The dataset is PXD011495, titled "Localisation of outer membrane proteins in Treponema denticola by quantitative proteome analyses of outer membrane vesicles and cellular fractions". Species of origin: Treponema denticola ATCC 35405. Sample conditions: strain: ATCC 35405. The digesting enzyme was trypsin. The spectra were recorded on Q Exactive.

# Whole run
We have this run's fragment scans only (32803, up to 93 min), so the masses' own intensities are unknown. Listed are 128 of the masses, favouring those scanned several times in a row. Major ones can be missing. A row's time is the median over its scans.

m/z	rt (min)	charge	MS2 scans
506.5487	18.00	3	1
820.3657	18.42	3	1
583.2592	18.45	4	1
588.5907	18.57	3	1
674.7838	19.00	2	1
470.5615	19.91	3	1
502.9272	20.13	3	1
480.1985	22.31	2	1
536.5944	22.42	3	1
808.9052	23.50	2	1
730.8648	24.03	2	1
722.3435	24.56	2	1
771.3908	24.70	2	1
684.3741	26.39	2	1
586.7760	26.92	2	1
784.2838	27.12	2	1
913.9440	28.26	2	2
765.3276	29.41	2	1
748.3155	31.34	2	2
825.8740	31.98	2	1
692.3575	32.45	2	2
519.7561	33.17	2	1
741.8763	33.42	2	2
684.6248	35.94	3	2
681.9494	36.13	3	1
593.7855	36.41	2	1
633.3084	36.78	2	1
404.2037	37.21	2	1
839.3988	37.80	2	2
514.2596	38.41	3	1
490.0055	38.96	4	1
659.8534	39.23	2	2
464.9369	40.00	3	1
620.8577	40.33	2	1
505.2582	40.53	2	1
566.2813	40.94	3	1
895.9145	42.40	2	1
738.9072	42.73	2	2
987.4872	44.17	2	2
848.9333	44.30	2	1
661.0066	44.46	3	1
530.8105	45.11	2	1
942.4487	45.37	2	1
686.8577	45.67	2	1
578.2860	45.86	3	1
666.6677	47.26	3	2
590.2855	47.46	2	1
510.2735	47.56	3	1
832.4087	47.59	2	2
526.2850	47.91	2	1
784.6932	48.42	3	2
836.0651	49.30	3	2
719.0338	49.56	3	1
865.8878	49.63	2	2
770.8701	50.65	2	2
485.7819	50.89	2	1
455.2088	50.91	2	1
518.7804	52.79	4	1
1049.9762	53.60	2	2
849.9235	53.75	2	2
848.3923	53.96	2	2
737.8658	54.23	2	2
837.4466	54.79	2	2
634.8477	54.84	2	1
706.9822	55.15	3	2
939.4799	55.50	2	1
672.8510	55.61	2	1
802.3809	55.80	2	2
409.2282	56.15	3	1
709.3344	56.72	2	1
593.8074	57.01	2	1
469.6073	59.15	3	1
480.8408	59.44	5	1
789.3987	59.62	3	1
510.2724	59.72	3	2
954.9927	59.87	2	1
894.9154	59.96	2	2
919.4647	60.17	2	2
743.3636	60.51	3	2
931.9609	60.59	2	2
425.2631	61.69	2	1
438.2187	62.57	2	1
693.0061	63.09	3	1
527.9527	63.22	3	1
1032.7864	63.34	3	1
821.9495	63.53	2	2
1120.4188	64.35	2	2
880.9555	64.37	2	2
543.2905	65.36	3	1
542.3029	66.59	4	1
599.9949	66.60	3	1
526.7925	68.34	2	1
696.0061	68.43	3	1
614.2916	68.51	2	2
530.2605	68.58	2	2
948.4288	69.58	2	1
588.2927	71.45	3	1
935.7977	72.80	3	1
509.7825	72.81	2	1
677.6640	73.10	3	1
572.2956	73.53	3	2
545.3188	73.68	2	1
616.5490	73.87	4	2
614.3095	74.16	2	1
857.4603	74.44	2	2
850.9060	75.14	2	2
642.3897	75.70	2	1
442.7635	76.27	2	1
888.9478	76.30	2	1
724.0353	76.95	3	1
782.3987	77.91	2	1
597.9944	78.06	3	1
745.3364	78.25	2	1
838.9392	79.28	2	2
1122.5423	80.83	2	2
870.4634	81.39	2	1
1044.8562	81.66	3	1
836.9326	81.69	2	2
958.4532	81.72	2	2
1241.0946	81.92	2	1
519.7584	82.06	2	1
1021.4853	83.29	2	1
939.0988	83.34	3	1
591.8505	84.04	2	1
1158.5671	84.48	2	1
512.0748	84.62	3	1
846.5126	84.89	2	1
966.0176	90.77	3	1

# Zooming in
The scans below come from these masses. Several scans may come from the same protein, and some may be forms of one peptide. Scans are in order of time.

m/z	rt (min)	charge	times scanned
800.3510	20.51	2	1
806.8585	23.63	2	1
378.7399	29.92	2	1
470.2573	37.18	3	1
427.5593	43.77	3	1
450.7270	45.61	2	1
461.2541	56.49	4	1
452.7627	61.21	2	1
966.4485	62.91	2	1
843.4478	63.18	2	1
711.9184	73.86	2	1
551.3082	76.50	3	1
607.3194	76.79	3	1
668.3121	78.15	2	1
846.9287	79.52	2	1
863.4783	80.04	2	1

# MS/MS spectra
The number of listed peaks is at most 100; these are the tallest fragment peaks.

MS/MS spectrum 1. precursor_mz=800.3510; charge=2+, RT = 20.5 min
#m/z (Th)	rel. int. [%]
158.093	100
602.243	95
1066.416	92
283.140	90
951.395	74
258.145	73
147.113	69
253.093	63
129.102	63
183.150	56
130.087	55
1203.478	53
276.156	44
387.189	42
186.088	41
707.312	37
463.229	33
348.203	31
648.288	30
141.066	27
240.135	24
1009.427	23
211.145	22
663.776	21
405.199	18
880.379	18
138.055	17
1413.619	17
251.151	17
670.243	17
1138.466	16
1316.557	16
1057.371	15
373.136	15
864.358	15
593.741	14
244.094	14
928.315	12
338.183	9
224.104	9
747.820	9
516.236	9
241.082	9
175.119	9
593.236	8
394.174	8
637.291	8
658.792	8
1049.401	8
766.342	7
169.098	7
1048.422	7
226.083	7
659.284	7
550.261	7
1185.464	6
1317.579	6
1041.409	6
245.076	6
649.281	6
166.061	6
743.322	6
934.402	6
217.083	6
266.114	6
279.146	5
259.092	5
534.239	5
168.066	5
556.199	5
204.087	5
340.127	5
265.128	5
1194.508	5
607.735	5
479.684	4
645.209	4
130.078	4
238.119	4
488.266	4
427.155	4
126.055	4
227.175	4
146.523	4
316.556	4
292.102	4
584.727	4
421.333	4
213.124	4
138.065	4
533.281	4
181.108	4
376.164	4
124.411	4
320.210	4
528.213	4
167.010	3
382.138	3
Peptide: NAPLHDSSENEEEK selected as M+1
Confidence: 99%
Next best: none close
Protein: Transporter, putative (TDE_0798, Q73PK1)
Fragment assignments: 129.102 (y1-H2O) | 130.087 (y1-NH3) | 147.113 (y1) | 158.093 (a2) | 169.098 (internal AP) | 183.150 (internal PL-CO) | 186.088 (b2) | 211.145 (internal PL) | 217.083 (internal SE) | 226.083 (internal EN-H2O) | 241.082 (internal EE-H2O) | 244.094 (internal EN) | 251.151 (internal LH) | 253.093 (internal HD) | 258.145 (y2-H2O) | 259.092 (internal EE) | 265.128 (b3-H2O) | 266.114 (b3-NH3) | 276.156 (y2) | 283.140 (b3) | 340.127 (internal HDS) | 348.203 (internal PLH) | 373.136 (internal ENE) | 387.189 (y3-H2O) | 405.199 (y3) | 427.155 (internal HDSS) | 463.229 (internal PLHD) | 516.236 (y4-H2O) | 533.281 (b5) | 534.239 (y4) | 550.261 (internal PLHDS) | 593.236 (y10-H2O++) | 593.741 (y10-H2O++ M+1) | 602.243 (y10++) | 637.291 (internal PLHDSS) | 648.288 (y5) | 658.792 (y11++) | 707.312 (y12++) | 864.358 (y7) | 934.402 (b9-NH3) | 951.395 (y8) | 1048.422 (b10-NH3) | 1049.401 (y9-NH3) | 1066.416 (y9) | 1185.464 (y10-H2O) | 1194.508 (b11) | 1203.478 (y10) | 1316.557 (y11) | 1413.619 (y12)

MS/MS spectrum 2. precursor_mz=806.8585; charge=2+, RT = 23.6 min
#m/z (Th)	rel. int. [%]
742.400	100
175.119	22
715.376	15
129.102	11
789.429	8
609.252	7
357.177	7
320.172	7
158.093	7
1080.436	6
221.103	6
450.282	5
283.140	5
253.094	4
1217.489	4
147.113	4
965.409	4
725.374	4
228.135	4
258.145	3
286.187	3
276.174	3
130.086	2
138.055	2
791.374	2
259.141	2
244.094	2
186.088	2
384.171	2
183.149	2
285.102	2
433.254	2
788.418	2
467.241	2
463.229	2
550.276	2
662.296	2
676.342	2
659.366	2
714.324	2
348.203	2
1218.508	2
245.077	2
Peptide: NAPLHDSSENEE[Methyl]EK
Confidence: 40%
Next best: NAPLHDSSENE[Methyl]EEK 40%
The doubt is over which residue is modified.
Protein: Transporter, putative (TDE_0798, Q73PK1), if the peptide is right
Fragment assignments for the leading candidate: 129.102 (y1-H2O) | 130.086 (y1-NH3) | 147.113 (y1) | 158.093 (a2) | 186.088 (b2) | 258.145 (y2-H2O) | 283.140 (b3) | 609.252 (y10++) | 662.296 (y5) | 714.324 (y12++) | 965.409 (y8) | 1080.436 (y9) | 1217.489 (y10)

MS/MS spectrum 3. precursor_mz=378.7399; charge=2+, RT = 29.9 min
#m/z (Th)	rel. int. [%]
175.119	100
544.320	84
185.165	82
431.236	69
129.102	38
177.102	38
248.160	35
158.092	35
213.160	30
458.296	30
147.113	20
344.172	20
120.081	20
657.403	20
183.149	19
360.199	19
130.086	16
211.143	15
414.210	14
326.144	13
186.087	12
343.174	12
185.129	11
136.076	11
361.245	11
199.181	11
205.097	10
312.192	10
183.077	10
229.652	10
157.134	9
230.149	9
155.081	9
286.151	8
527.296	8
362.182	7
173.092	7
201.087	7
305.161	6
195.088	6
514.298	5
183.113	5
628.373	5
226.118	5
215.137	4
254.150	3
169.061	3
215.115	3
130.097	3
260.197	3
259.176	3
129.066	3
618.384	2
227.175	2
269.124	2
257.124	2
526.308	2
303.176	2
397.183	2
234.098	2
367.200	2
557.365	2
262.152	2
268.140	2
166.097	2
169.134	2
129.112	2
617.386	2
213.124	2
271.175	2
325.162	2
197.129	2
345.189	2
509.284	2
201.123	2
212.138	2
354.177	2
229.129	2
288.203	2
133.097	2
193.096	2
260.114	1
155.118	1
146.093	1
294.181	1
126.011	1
Peptide: VLIAGQR
Confidence: 99%
Next best: none close
Protein: ParB-like nuclease domain protein (TDE_2187, Q73KN0)
Fragment assignments: 129.066 (internal AG) | 129.112 (imm(R)) | 157.134 (internal IA-CO) | 158.092 (y1-NH3) | 175.119 (y1) | 185.129 (internal IA) | 185.165 (a2) | 186.087 (internal GQ) | 199.181 (internal LI-CO) | 213.160 (b2) | 227.175 (internal LI) | 257.124 (internal AGQ) | 286.151 (y2-NH3) | 303.176 (y2) | 343.174 (y3-NH3) | 360.199 (y3) | 414.210 (y4-NH3) | 431.236 (y4) | 527.296 (y5-NH3) | 544.320 (y5) | 657.403 (y6)

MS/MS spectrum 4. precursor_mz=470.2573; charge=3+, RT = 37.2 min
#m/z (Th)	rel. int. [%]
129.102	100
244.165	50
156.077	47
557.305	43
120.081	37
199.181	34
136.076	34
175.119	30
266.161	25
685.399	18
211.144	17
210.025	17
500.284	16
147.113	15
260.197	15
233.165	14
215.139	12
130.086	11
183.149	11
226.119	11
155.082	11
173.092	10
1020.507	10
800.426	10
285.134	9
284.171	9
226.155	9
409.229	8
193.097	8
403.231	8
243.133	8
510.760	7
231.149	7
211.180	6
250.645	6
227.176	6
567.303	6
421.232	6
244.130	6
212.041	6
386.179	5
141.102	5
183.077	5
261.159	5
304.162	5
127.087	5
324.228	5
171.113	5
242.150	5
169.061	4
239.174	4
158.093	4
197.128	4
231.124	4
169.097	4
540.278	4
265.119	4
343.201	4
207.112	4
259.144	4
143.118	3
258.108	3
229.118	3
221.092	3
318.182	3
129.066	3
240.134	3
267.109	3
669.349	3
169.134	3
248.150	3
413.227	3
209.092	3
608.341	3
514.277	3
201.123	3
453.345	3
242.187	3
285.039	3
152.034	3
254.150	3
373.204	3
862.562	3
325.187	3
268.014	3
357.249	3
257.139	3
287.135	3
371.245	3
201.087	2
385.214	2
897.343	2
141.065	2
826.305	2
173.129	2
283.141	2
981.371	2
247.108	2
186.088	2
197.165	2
Peptide: KFLGYDKGPVER
Confidence: 99%
Next best: none close
Protein: Oligopeptide/dipeptide ABC transporter, permease protein (TDE_1070, F7ITG6)
Fragment assignments: 120.081 (imm(F)) | 136.076 (imm(Y)) | 158.093 (y1-NH3) | 175.119 (y1) | 250.645 (y4++) | 254.150 (internal GPV) | 259.144 (b2-NH3) | 287.135 (y2-NH3) | 304.162 (y2) | 318.182 (internal FLG) | 343.201 (y6++) | 371.245 (b3-H2O) | 403.231 (y3) | 500.284 (y4) | 510.760 (y9++) | 540.278 (y5-NH3) | 557.305 (y5) | 567.303 (y10++) | 685.399 (y6) | 800.426 (y7) | 1020.507 (y9)

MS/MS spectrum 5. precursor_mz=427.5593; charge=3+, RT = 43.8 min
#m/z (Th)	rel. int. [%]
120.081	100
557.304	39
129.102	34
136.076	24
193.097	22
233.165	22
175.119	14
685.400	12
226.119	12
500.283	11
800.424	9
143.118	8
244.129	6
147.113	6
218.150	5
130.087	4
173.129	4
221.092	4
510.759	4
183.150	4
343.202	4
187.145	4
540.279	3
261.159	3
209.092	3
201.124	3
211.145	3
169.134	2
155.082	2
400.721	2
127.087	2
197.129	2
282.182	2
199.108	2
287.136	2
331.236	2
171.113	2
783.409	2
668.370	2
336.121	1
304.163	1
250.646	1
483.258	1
Compared with scan 4, the neutral mass is about 128.09 Da lighter. Shared peaks include that scan's y2, y4, y4++, y5, y6, y6++, y7 and y9++.
Peptide: FLGYDKGPVER
Confidence: 99%
Next best: none close
Protein: Oligopeptide/dipeptide ABC transporter, permease protein (TDE_1070, F7ITG6)
Fragment assignments: 120.081 (imm(F)) | 127.087 (internal GP-CO) | 136.076 (imm(Y)) | 143.118 (internal LG-CO) | 155.082 (internal GP) | 169.134 (internal PV-CO) | 171.113 (internal LG) | 175.119 (y1) | 193.097 (internal GY-CO) | 197.129 (internal PV) | 221.092 (internal GY) | 233.165 (a2) | 244.129 (internal DK) | 250.646 (y4++) | 261.159 (b2) | 287.136 (y2-NH3) | 304.163 (y2) | 336.121 (internal GYD) | 343.202 (y6++) | 400.721 (y7++) | 483.258 (y4-NH3) | 500.283 (y4) | 510.759 (y9++) | 540.279 (y5-NH3) | 557.304 (y5) | 668.370 (y6-NH3) | 685.400 (y6) | 783.409 (y7-NH3) | 800.424 (y7)

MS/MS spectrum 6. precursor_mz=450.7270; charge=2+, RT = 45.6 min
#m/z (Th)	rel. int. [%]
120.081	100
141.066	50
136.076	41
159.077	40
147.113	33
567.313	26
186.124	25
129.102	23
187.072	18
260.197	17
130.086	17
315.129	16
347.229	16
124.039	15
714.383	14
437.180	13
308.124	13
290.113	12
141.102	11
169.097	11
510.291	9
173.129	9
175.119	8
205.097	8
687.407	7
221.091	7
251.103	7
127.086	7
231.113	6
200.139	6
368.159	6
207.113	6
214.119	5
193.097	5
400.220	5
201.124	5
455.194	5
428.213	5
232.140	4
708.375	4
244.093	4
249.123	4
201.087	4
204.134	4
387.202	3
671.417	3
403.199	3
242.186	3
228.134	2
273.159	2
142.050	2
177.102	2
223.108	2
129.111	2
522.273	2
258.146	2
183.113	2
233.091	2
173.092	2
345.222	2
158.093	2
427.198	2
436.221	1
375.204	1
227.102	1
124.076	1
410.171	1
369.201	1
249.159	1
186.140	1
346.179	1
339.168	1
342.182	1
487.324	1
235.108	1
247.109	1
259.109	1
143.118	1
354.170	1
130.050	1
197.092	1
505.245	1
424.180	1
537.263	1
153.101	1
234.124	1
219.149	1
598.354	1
Peptide: GEFGYSIK
Confidence: 99%
Next best: none close
Protein: Oligopeptide/dipeptide ABC transporter, permease protein (TDE_1070, F7ITG6)
Fragment assignments: 120.081 (imm(F)) | 129.102 (y1-H2O) | 130.086 (y1-NH3) | 136.076 (imm(Y)) | 147.113 (y1) | 159.077 (a2) | 173.129 (internal SI-CO) | 177.102 (internal FG-CO) | 183.113 (internal SI-H2O) | 187.072 (b2) | 193.097 (internal GY-CO) | 201.124 (internal SI) | 205.097 (internal FG) | 221.091 (internal GY) | 223.108 (internal YS-CO) | 233.091 (internal YS-H2O) | 242.186 (y2-H2O) | 251.103 (internal YS) | 260.197 (y2) | 290.113 (internal GYS-H2O) | 308.124 (internal GYS) | 347.229 (y3) | 368.159 (internal FGY) | 455.194 (internal FGYS) | 510.291 (y4) | 567.313 (y5) | 714.383 (y6)

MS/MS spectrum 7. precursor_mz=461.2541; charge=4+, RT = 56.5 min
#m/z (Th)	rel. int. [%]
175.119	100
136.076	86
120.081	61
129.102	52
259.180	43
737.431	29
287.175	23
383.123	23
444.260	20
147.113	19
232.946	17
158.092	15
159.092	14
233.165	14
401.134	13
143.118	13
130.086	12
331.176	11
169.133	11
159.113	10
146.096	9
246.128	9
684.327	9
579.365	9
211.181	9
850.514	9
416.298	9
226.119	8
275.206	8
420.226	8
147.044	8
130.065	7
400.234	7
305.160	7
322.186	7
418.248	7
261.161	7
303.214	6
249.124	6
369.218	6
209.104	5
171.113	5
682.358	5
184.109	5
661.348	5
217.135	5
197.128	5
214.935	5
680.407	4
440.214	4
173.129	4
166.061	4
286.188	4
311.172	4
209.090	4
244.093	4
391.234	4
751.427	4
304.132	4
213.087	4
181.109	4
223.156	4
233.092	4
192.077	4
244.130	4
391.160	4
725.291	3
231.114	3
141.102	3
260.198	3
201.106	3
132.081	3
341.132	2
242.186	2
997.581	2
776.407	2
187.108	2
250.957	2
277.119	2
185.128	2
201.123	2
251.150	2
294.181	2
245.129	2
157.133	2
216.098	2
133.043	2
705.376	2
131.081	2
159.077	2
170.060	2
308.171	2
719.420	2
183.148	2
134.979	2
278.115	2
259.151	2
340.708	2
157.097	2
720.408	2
Peptide: YNKPVNEFIGTYIKR
Confidence: 99%
Next best: none close
Protein: Oligopeptide/dipeptide ABC transporter, permease protein (TDE_1070, F7ITG6)
Fragment assignments: 120.081 (imm(F)) | 136.076 (imm(Y)) | 158.092 (y1-NH3) | 175.119 (y1) | 278.115 (b2) | 286.188 (y2-NH3) | 303.214 (y2) | 311.172 (internal PVN) | 340.708 (y5++) | 369.218 (y6++) | 391.160 (internal NEF) | 416.298 (y3) | 440.214 (internal PVNE) | 579.365 (y4) | 680.407 (y5) | 719.420 (y6-H2O) | 720.408 (y6-NH3) | 737.431 (y6) | 850.514 (y7) | 997.581 (y8)

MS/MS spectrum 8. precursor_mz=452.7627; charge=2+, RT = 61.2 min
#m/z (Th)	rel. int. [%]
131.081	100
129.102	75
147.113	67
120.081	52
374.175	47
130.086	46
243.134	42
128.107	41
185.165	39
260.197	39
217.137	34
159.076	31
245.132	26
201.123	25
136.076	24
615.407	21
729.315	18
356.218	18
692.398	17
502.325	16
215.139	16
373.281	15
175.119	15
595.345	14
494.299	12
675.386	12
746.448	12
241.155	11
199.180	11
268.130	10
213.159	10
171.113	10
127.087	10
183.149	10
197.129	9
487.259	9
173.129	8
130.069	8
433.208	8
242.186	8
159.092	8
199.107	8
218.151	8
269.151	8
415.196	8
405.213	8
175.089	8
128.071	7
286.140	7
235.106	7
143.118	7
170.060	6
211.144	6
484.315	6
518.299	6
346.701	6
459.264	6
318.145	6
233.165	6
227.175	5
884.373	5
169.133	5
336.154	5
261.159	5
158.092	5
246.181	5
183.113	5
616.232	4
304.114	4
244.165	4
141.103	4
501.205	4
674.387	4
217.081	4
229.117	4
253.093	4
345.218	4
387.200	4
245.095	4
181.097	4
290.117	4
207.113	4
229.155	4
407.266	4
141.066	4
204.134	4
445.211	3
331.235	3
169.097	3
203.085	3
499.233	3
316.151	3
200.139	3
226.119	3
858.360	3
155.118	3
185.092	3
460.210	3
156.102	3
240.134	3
Peptide: SAMIEILK
Confidence: 99%
Next best: none close
Protein: Oligopeptide/dipeptide ABC transporter, permease protein (TDE_1070, F7ITG6)
Fragment assignments: 129.102 (y1-H2O) | 130.086 (y1-NH3) | 131.081 (a2) | 141.066 (b2-H2O) | 147.113 (y1) | 159.076 (b2) | 242.186 (y2-H2O) | 260.197 (y2) | 290.117 (b3) | 356.218 (internal IEI) | 373.281 (y3) | 374.175 (internal MIE) | 445.211 (internal AMIE) | 484.315 (y4-H2O) | 487.259 (internal MIEI) | 502.325 (y4) | 615.407 (y5) | 746.448 (y6)

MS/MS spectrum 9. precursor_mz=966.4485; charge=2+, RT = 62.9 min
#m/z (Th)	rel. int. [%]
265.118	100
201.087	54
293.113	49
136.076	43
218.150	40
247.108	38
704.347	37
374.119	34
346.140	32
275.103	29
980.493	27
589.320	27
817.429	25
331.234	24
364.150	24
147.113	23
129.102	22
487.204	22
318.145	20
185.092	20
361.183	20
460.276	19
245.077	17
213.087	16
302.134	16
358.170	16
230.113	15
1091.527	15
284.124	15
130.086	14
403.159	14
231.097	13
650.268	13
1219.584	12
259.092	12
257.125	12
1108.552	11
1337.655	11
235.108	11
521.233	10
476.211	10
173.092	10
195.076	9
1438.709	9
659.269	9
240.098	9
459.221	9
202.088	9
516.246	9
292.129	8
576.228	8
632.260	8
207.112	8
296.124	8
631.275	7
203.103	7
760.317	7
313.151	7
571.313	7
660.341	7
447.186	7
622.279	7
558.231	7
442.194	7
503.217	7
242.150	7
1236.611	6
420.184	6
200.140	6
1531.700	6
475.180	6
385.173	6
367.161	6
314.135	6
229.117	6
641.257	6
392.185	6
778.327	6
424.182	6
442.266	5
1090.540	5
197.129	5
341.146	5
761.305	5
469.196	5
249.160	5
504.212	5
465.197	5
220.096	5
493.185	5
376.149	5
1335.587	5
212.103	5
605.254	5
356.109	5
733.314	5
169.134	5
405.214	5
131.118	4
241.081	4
Peptide: none found

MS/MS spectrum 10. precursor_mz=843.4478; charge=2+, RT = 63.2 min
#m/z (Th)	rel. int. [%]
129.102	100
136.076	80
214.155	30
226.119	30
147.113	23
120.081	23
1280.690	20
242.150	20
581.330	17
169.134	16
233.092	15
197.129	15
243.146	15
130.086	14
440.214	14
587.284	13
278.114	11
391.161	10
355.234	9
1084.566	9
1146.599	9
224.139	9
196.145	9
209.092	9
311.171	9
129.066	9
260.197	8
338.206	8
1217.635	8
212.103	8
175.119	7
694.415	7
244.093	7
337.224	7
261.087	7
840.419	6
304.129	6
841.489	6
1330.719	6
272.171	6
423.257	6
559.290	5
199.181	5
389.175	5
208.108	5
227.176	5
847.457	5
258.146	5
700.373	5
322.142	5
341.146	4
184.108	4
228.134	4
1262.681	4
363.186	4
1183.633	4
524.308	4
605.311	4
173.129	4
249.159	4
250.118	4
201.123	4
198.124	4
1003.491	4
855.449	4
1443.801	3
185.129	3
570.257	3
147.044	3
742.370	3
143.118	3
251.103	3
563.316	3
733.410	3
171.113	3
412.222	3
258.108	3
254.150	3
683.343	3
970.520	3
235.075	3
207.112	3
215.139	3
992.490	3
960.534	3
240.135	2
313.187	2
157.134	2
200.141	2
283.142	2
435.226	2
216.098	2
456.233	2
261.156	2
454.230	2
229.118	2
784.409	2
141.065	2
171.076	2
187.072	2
Relative to scan 7, this peptide measures about 156.11 Da lighter. Shared peaks include that scan's b2. Moved by the same mass: scan 7's y2 to 147.113 (y1 here), y3 to 260.197 (y2 here), y4 to 423.257 (y3 here), y5 to 524.308 (y4 here), y6 to 581.330 (y5 here).
Peptide: YNKPVNEFIGTYIK
Confidence: 99%
Next best: none close
Protein: Oligopeptide/dipeptide ABC transporter, permease protein (TDE_1070, F7ITG6)
Fragment assignments: 120.081 (imm(F)) | 129.102 (y1-H2O) | 130.086 (y1-NH3) | 136.076 (imm(Y)) | 147.113 (y1) | 250.118 (a2) | 260.197 (y2) | 261.087 (b2-NH3) | 278.114 (b2) | 304.129 (internal GTY-H2O) | 311.171 (internal PVN) | 322.142 (internal GTY) | 391.161 (internal NEF) | 423.257 (y3) | 435.226 (internal IGTY) | 440.214 (internal PVNE) | 524.308 (y4) | 563.316 (y5-H2O) | 581.330 (y5) | 587.284 (internal PVNEF) | 694.415 (y6) | 841.489 (y7) | 970.520 (y8) | 992.490 (b8) | 1084.566 (y9) | 1183.633 (y10) | 1262.681 (y11-H2O) | 1280.690 (y11)

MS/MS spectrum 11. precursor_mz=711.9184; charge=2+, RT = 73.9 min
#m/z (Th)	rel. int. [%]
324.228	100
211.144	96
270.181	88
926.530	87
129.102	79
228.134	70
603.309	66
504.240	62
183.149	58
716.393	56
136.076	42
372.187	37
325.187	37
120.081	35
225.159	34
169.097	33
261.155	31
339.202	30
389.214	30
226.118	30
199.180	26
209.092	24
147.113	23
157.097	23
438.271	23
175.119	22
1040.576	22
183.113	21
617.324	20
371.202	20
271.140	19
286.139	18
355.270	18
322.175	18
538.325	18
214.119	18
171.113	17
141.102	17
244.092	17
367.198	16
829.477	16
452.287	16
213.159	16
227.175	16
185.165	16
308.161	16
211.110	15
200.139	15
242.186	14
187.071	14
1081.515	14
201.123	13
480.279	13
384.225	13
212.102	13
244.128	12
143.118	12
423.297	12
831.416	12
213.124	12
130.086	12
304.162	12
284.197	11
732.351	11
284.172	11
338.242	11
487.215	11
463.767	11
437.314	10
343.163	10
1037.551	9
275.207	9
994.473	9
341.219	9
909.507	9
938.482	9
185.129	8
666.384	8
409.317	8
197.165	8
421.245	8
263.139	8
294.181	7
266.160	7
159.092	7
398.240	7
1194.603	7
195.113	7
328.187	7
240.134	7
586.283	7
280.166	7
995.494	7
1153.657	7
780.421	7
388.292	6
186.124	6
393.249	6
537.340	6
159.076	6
Peptide: VGLLNPIIVDQNK
Confidence: 99%
Next best: none close
Protein: ParB-like nuclease domain protein (TDE_2187, Q73KN0)
Fragment assignments: 129.102 (a2) | 130.086 (y1-NH3) | 147.113 (y1) | 157.097 (b2) | 242.186 (a3) | 244.128 (y2-NH3) | 261.155 (y2) | 270.181 (b3) | 284.197 (internal GLL) | 324.228 (internal PII) | 325.187 (internal LNP) | 328.187 (internal IVD) | 341.219 (internal LLN) | 343.163 (internal VDQ) | 371.202 (y3-H2O) | 372.187 (y3-NH3) | 389.214 (y3) | 398.240 (internal GLLN) | 423.297 (internal PIIV) | 438.271 (internal LLNP) | 463.767 (y8++) | 480.279 (b5-NH3) | 487.215 (y4-NH3) | 504.240 (y4) | 538.325 (internal PIIVD) | 586.283 (y5-NH3) | 603.309 (y5) | 666.384 (internal PIIVDQ) | 716.393 (y6) | 829.477 (y7) | 909.507 (y8-NH3) | 926.530 (y8) | 1040.576 (y9) | 1153.657 (y10)

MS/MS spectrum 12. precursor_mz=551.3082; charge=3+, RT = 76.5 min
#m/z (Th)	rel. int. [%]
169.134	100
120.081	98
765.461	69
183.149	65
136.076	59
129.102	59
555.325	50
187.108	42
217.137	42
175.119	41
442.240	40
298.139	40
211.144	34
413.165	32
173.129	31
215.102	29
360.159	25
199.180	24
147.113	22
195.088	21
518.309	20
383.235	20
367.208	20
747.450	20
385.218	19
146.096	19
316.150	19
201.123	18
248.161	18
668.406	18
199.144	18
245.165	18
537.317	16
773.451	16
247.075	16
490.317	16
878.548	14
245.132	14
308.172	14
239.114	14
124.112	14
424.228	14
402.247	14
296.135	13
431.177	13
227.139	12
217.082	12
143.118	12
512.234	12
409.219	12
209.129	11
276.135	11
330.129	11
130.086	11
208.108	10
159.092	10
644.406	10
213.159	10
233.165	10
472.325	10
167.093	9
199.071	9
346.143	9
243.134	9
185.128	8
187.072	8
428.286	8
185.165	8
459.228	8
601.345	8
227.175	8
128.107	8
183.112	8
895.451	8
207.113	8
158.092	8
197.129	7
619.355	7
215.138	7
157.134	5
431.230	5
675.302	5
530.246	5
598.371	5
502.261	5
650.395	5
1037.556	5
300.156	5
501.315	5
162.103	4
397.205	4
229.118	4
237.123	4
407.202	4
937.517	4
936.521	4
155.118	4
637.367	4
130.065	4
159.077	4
Peptide: LMDVDTVLPIIGHTK
Confidence: 99%
Next best: none close
Protein: Transporter, putative (TDE_0798, Q73PK1)
Fragment assignments: 129.102 (y1-H2O) | 130.086 (y1-NH3) | 147.113 (y1) | 217.137 (a2) | 245.132 (b2) | 248.161 (y2) | 296.135 (internal GHT) | 298.139 (internal VDT-H2O) | 308.172 (internal IGH) | 316.150 (internal VDT) | 330.129 (internal DVD) | 346.143 (internal MDV) | 360.159 (b3) | 367.208 (y3-H2O) | 383.235 (y7++) | 385.218 (y3) | 409.219 (internal IGHT) | 424.228 (y4-H2O) | 431.177 (internal DVDT) | 431.230 (a4) | 442.240 (y4) | 459.228 (b4) | 518.309 (internal PIIGH) | 537.317 (y5-H2O) | 555.325 (y5) | 619.355 (internal PIIGHT) | 650.395 (y6-H2O) | 668.406 (y6) | 675.302 (b6) | 747.450 (y7-H2O) | 765.461 (y7) | 878.548 (y8)

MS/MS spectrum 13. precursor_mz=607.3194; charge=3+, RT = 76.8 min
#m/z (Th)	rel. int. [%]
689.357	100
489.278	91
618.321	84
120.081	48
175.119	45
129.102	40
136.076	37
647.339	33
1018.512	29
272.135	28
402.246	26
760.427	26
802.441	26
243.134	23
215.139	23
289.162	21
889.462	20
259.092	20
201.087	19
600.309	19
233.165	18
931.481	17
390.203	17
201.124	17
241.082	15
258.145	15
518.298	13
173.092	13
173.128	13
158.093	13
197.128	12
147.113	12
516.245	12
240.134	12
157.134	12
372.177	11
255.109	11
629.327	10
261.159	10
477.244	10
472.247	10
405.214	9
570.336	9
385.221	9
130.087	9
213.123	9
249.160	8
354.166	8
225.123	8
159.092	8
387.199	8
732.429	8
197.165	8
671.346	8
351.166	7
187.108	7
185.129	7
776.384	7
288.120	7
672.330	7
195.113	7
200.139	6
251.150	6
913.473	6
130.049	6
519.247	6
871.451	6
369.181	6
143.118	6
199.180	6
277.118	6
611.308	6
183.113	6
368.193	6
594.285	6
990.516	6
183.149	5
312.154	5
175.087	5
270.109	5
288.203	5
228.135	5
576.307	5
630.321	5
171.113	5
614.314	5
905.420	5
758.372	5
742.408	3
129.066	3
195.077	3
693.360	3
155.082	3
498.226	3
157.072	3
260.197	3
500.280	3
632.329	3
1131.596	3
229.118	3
Peptide: KEFIEIEELAESLNR
Confidence: 99%
Next best: none close
Protein: ParB-like nuclease domain protein (TDE_2187, Q73KN0)
Fragment assignments: 120.081 (imm(F)) | 157.134 (internal LA-CO) | 158.093 (y1-NH3) | 173.092 (internal AE-CO) | 173.128 (internal SL-CO) | 175.119 (y1) | 183.113 (internal SL-H2O) | 185.129 (internal LA) | 200.139 (internal LN-CO) | 201.087 (internal AE) | 201.124 (internal SL) | 215.139 (internal IE-CO) | 225.123 (internal IE-H2O) | 228.135 (internal LN) | 233.165 (internal FI-CO) | 240.134 (b2-H2O) | 241.082 (internal EE-H2O) | 243.134 (internal IE) | 258.145 (b2) | 259.092 (internal EE) | 261.159 (internal FI) | 270.109 (internal AES-H2O) | 272.135 (y2-NH3) | 277.118 (internal EF) | 288.120 (internal AES) | 289.162 (y2) | 354.166 (internal EIE-H2O) | 372.177 (internal EIE) | 385.221 (y3-NH3) | 387.199 (b3-H2O) | 390.203 (internal EFI) | 402.246 (y3) | 405.214 (b3) | 472.247 (y4-NH3) | 489.278 (y4) | 518.298 (b4) | 519.247 (internal EFIE) | 600.309 (y5-H2O) | 618.321 (y5) | 629.327 (b5-H2O) | 647.339 (b5) | 671.346 (y6-H2O) | 672.330 (y6-NH3) | 689.357 (y6) | 732.429 (a6) | 742.408 (b6-H2O) | 760.427 (b6) | 802.441 (y7) | 871.451 (b7-H2O) | 889.462 (b7) | 913.473 (y8-H2O) | 931.481 (y8) | 990.516 (a8) | 1018.512 (b8) | 1131.596 (b9)

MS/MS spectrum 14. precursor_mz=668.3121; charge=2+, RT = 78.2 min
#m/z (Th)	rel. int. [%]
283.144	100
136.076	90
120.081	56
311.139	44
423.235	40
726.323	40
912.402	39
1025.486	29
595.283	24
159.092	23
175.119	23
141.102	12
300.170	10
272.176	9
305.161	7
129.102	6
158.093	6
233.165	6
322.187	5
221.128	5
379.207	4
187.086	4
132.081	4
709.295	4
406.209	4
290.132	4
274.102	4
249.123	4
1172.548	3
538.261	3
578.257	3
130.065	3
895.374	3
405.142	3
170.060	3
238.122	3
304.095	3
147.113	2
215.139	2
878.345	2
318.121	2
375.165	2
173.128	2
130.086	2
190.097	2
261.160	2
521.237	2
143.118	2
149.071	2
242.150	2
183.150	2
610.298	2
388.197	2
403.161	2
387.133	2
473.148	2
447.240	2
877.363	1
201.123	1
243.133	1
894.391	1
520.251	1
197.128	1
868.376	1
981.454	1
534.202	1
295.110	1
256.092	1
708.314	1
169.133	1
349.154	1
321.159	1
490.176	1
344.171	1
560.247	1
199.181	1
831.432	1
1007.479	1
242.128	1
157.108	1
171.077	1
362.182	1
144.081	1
Peptide: YFLWMGDTFR
Confidence: 99%
Next best: none close
Protein: Oligopeptide/dipeptide ABC transporter, permease protein (TDE_1070, F7ITG6)
Fragment assignments: 120.081 (imm(F)) | 136.076 (imm(Y)) | 157.108 (y1-H2O) | 158.093 (y1-NH3) | 159.092 (imm(W)) | 175.119 (y1) | 221.128 (internal TF-CO) | 233.165 (internal FL-CO) | 249.123 (internal TF) | 256.092 (internal GDT-H2O) | 261.160 (internal FL) | 272.176 (internal LW-CO) | 274.102 (internal GDT) | 283.144 (a2) | 300.170 (internal LW) | 304.095 (internal MGD) | 305.161 (y2-NH3) | 311.139 (b2) | 322.187 (y2) | 405.142 (internal MGDT) | 406.209 (b3-H2O) | 423.235 (y3) | 447.240 (internal FLW) | 490.176 (internal WMGD) | 520.251 (y4-H2O) | 521.237 (y4-NH3) | 538.261 (y4) | 578.257 (y5-NH3) | 595.283 (y5) | 610.298 (b4) | 708.314 (y6-H2O) | 709.295 (y6-NH3) | 726.323 (y6) | 894.391 (y7-H2O) | 895.374 (b7-H2O) | 912.402 (y7) | 1007.479 (y8-H2O) | 1025.486 (y8) | 1172.548 (y9)

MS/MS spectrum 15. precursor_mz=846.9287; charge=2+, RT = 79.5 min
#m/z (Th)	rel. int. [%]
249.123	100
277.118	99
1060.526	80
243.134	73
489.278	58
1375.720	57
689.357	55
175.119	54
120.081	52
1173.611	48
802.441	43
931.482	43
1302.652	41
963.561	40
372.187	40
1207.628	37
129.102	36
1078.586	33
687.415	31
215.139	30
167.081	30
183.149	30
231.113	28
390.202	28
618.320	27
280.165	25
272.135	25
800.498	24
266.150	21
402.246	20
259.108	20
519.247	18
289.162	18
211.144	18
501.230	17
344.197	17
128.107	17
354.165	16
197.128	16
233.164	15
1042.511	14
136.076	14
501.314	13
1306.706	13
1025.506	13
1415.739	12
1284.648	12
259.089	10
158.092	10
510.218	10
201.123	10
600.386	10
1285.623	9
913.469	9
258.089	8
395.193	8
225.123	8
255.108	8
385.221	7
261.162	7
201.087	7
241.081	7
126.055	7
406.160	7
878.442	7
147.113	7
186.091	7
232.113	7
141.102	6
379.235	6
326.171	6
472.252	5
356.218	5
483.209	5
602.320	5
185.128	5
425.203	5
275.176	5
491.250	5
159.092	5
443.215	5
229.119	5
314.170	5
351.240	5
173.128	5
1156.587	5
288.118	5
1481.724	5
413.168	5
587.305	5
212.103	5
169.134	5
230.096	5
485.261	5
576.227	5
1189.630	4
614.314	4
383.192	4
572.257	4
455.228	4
Peptide: EFIEIEELAESLNR selected as M+1
Confidence: 99%
Next best: none close
Protein: ParB-like nuclease domain protein (TDE_2187, Q73KN0)
Fragment assignments: 120.081 (imm(F)) | 158.092 (y1-NH3) | 173.128 (internal SL-CO) | 175.119 (y1) | 185.128 (internal LA) | 201.087 (internal AE) | 201.123 (internal SL) | 215.139 (internal IE-CO) | 225.123 (internal IE-H2O) | 243.134 (internal IE) | 249.123 (a2) | 259.108 (b2-H2O) | 272.135 (y2-NH3) | 277.118 (b2) | 288.118 (internal AES) | 289.162 (y2) | 314.170 (internal ELA) | 356.218 (internal IEI) | 385.221 (y3-NH3) | 390.202 (b3) | 402.246 (y3) | 443.215 (internal EELA) | 472.252 (y4-NH3) | 485.261 (internal IEIE) | 489.278 (y4) | 491.250 (a4) | 501.230 (b4-H2O) | 519.247 (b4) | 587.305 (y10++) | 614.314 (b5-H2O) | 618.320 (y5) | 689.357 (y6) | 802.441 (y7) | 913.469 (y8-H2O) | 931.482 (y8) | 1042.511 (y9-H2O) | 1060.526 (y9) | 1156.587 (y10-NH3) | 1173.611 (y10) | 1284.648 (y11-H2O) | 1285.623 (y11-NH3) | 1302.652 (y11) | 1415.739 (y12)

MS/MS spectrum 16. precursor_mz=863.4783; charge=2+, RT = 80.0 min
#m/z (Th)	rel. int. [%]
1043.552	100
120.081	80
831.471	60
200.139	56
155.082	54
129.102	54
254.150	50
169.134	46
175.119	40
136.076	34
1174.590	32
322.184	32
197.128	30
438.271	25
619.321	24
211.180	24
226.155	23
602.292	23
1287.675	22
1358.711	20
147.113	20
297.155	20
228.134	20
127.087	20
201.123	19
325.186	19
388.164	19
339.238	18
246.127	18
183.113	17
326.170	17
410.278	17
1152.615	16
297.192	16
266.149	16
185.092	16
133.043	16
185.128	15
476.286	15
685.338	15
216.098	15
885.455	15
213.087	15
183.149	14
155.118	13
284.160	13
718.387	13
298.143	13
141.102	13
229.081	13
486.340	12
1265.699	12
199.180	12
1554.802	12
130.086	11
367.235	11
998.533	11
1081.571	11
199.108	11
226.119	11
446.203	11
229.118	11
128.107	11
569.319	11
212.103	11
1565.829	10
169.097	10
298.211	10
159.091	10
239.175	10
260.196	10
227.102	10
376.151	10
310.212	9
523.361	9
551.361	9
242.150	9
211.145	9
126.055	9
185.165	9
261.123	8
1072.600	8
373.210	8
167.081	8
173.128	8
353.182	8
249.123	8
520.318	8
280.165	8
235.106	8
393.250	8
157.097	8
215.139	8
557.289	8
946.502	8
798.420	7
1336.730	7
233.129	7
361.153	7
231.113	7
Peptide: GPVIALMPDIVPAEFR selected as M+1
Confidence: 99%
Next best: none close
Protein: Transporter, putative (TDE_0798, Q73PK1)
Fragment assignments: 120.081 (imm(F)) | 127.087 (a2) | 155.082 (b2) | 175.119 (y1) | 226.155 (a3) | 254.150 (b3) | 298.211 (internal IAL) | 310.212 (internal PVI) | 322.184 (y2) | 326.170 (internal PDI) | 339.238 (a4) | 367.235 (b4) | 410.278 (a5) | 438.271 (b5) | 523.361 (a6) | 551.361 (b6) | 602.292 (y5-NH3) | 619.321 (y5) | 718.387 (y6) | 831.471 (y7) | 946.502 (y8) | 1043.552 (y9) | 1174.590 (y10) | 1287.675 (y11) | 1358.711 (y12)

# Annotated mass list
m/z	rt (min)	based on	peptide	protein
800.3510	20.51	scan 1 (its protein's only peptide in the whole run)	NAPLHDSSENEEEK selected as M+1	Transporter, putative (Q73PK1) (rests on one peptide)
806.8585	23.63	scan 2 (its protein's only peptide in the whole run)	NAPLHDSSENEE[Methyl]EK (only a guess)	Transporter, putative (Q73PK1), if the peptide is right (rests on one peptide)
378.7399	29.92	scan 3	VLIAGQR	ParB-like nuclease domain protein (Q73KN0)
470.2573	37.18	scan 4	KFLGYDKGPVER	Oligopeptide/dipeptide ABC transporter, permease protein (F7ITG6)
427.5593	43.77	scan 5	FLGYDKGPVER	Oligopeptide/dipeptide ABC transporter, permease protein (F7ITG6)
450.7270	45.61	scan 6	GEFGYSIK	Oligopeptide/dipeptide ABC transporter, permease protein (F7ITG6)
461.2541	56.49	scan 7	YNKPVNEFIGTYIKR	Oligopeptide/dipeptide ABC transporter, permease protein (F7ITG6)
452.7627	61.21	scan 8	SAMIEILK	Oligopeptide/dipeptide ABC transporter, permease protein (F7ITG6)
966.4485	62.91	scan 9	unknown	-
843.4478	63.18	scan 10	YNKPVNEFIGTYIK	Oligopeptide/dipeptide ABC transporter, permease protein (F7ITG6)
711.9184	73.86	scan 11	VGLLNPIIVDQNK	ParB-like nuclease domain protein (Q73KN0)
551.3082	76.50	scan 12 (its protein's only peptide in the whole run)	LMDVDTVLPIIGHTK	Transporter, putative (Q73PK1) (rests on one peptide)
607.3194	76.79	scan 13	KEFIEIEELAESLNR	ParB-like nuclease domain protein (Q73KN0)
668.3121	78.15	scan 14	YFLWMGDTFR	Oligopeptide/dipeptide ABC transporter, permease protein (F7ITG6)
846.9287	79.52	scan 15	EFIEIEELAESLNR selected as M+1	ParB-like nuclease domain protein (Q73KN0)
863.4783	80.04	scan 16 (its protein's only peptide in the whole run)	GPVIALMPDIVPAEFR selected as M+1	Transporter, putative (Q73PK1) (rests on one peptide)

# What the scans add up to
- Scans 1, 12 and 16: 3 peptides of Transporter, putative (TDE_0798, Q73PK1). These scans cover residues 126-141, 166-180 and 207-220 of its 442 residues. Scan 2 may belong here too.
- Scans 3, 11, 13 and 15: 4 peptides of ParB-like nuclease domain protein (TDE_2187, Q73KN0). These scans cover residues 16-50 of its 133 residues.
- Scans 4, 5, 6, 7, 8, 10 and 14: 7 peptides of Oligopeptide/dipeptide ABC transporter, permease protein (TDE_1070, F7ITG6). These scans cover residues 79-123 and 227-234 of its 341 residues.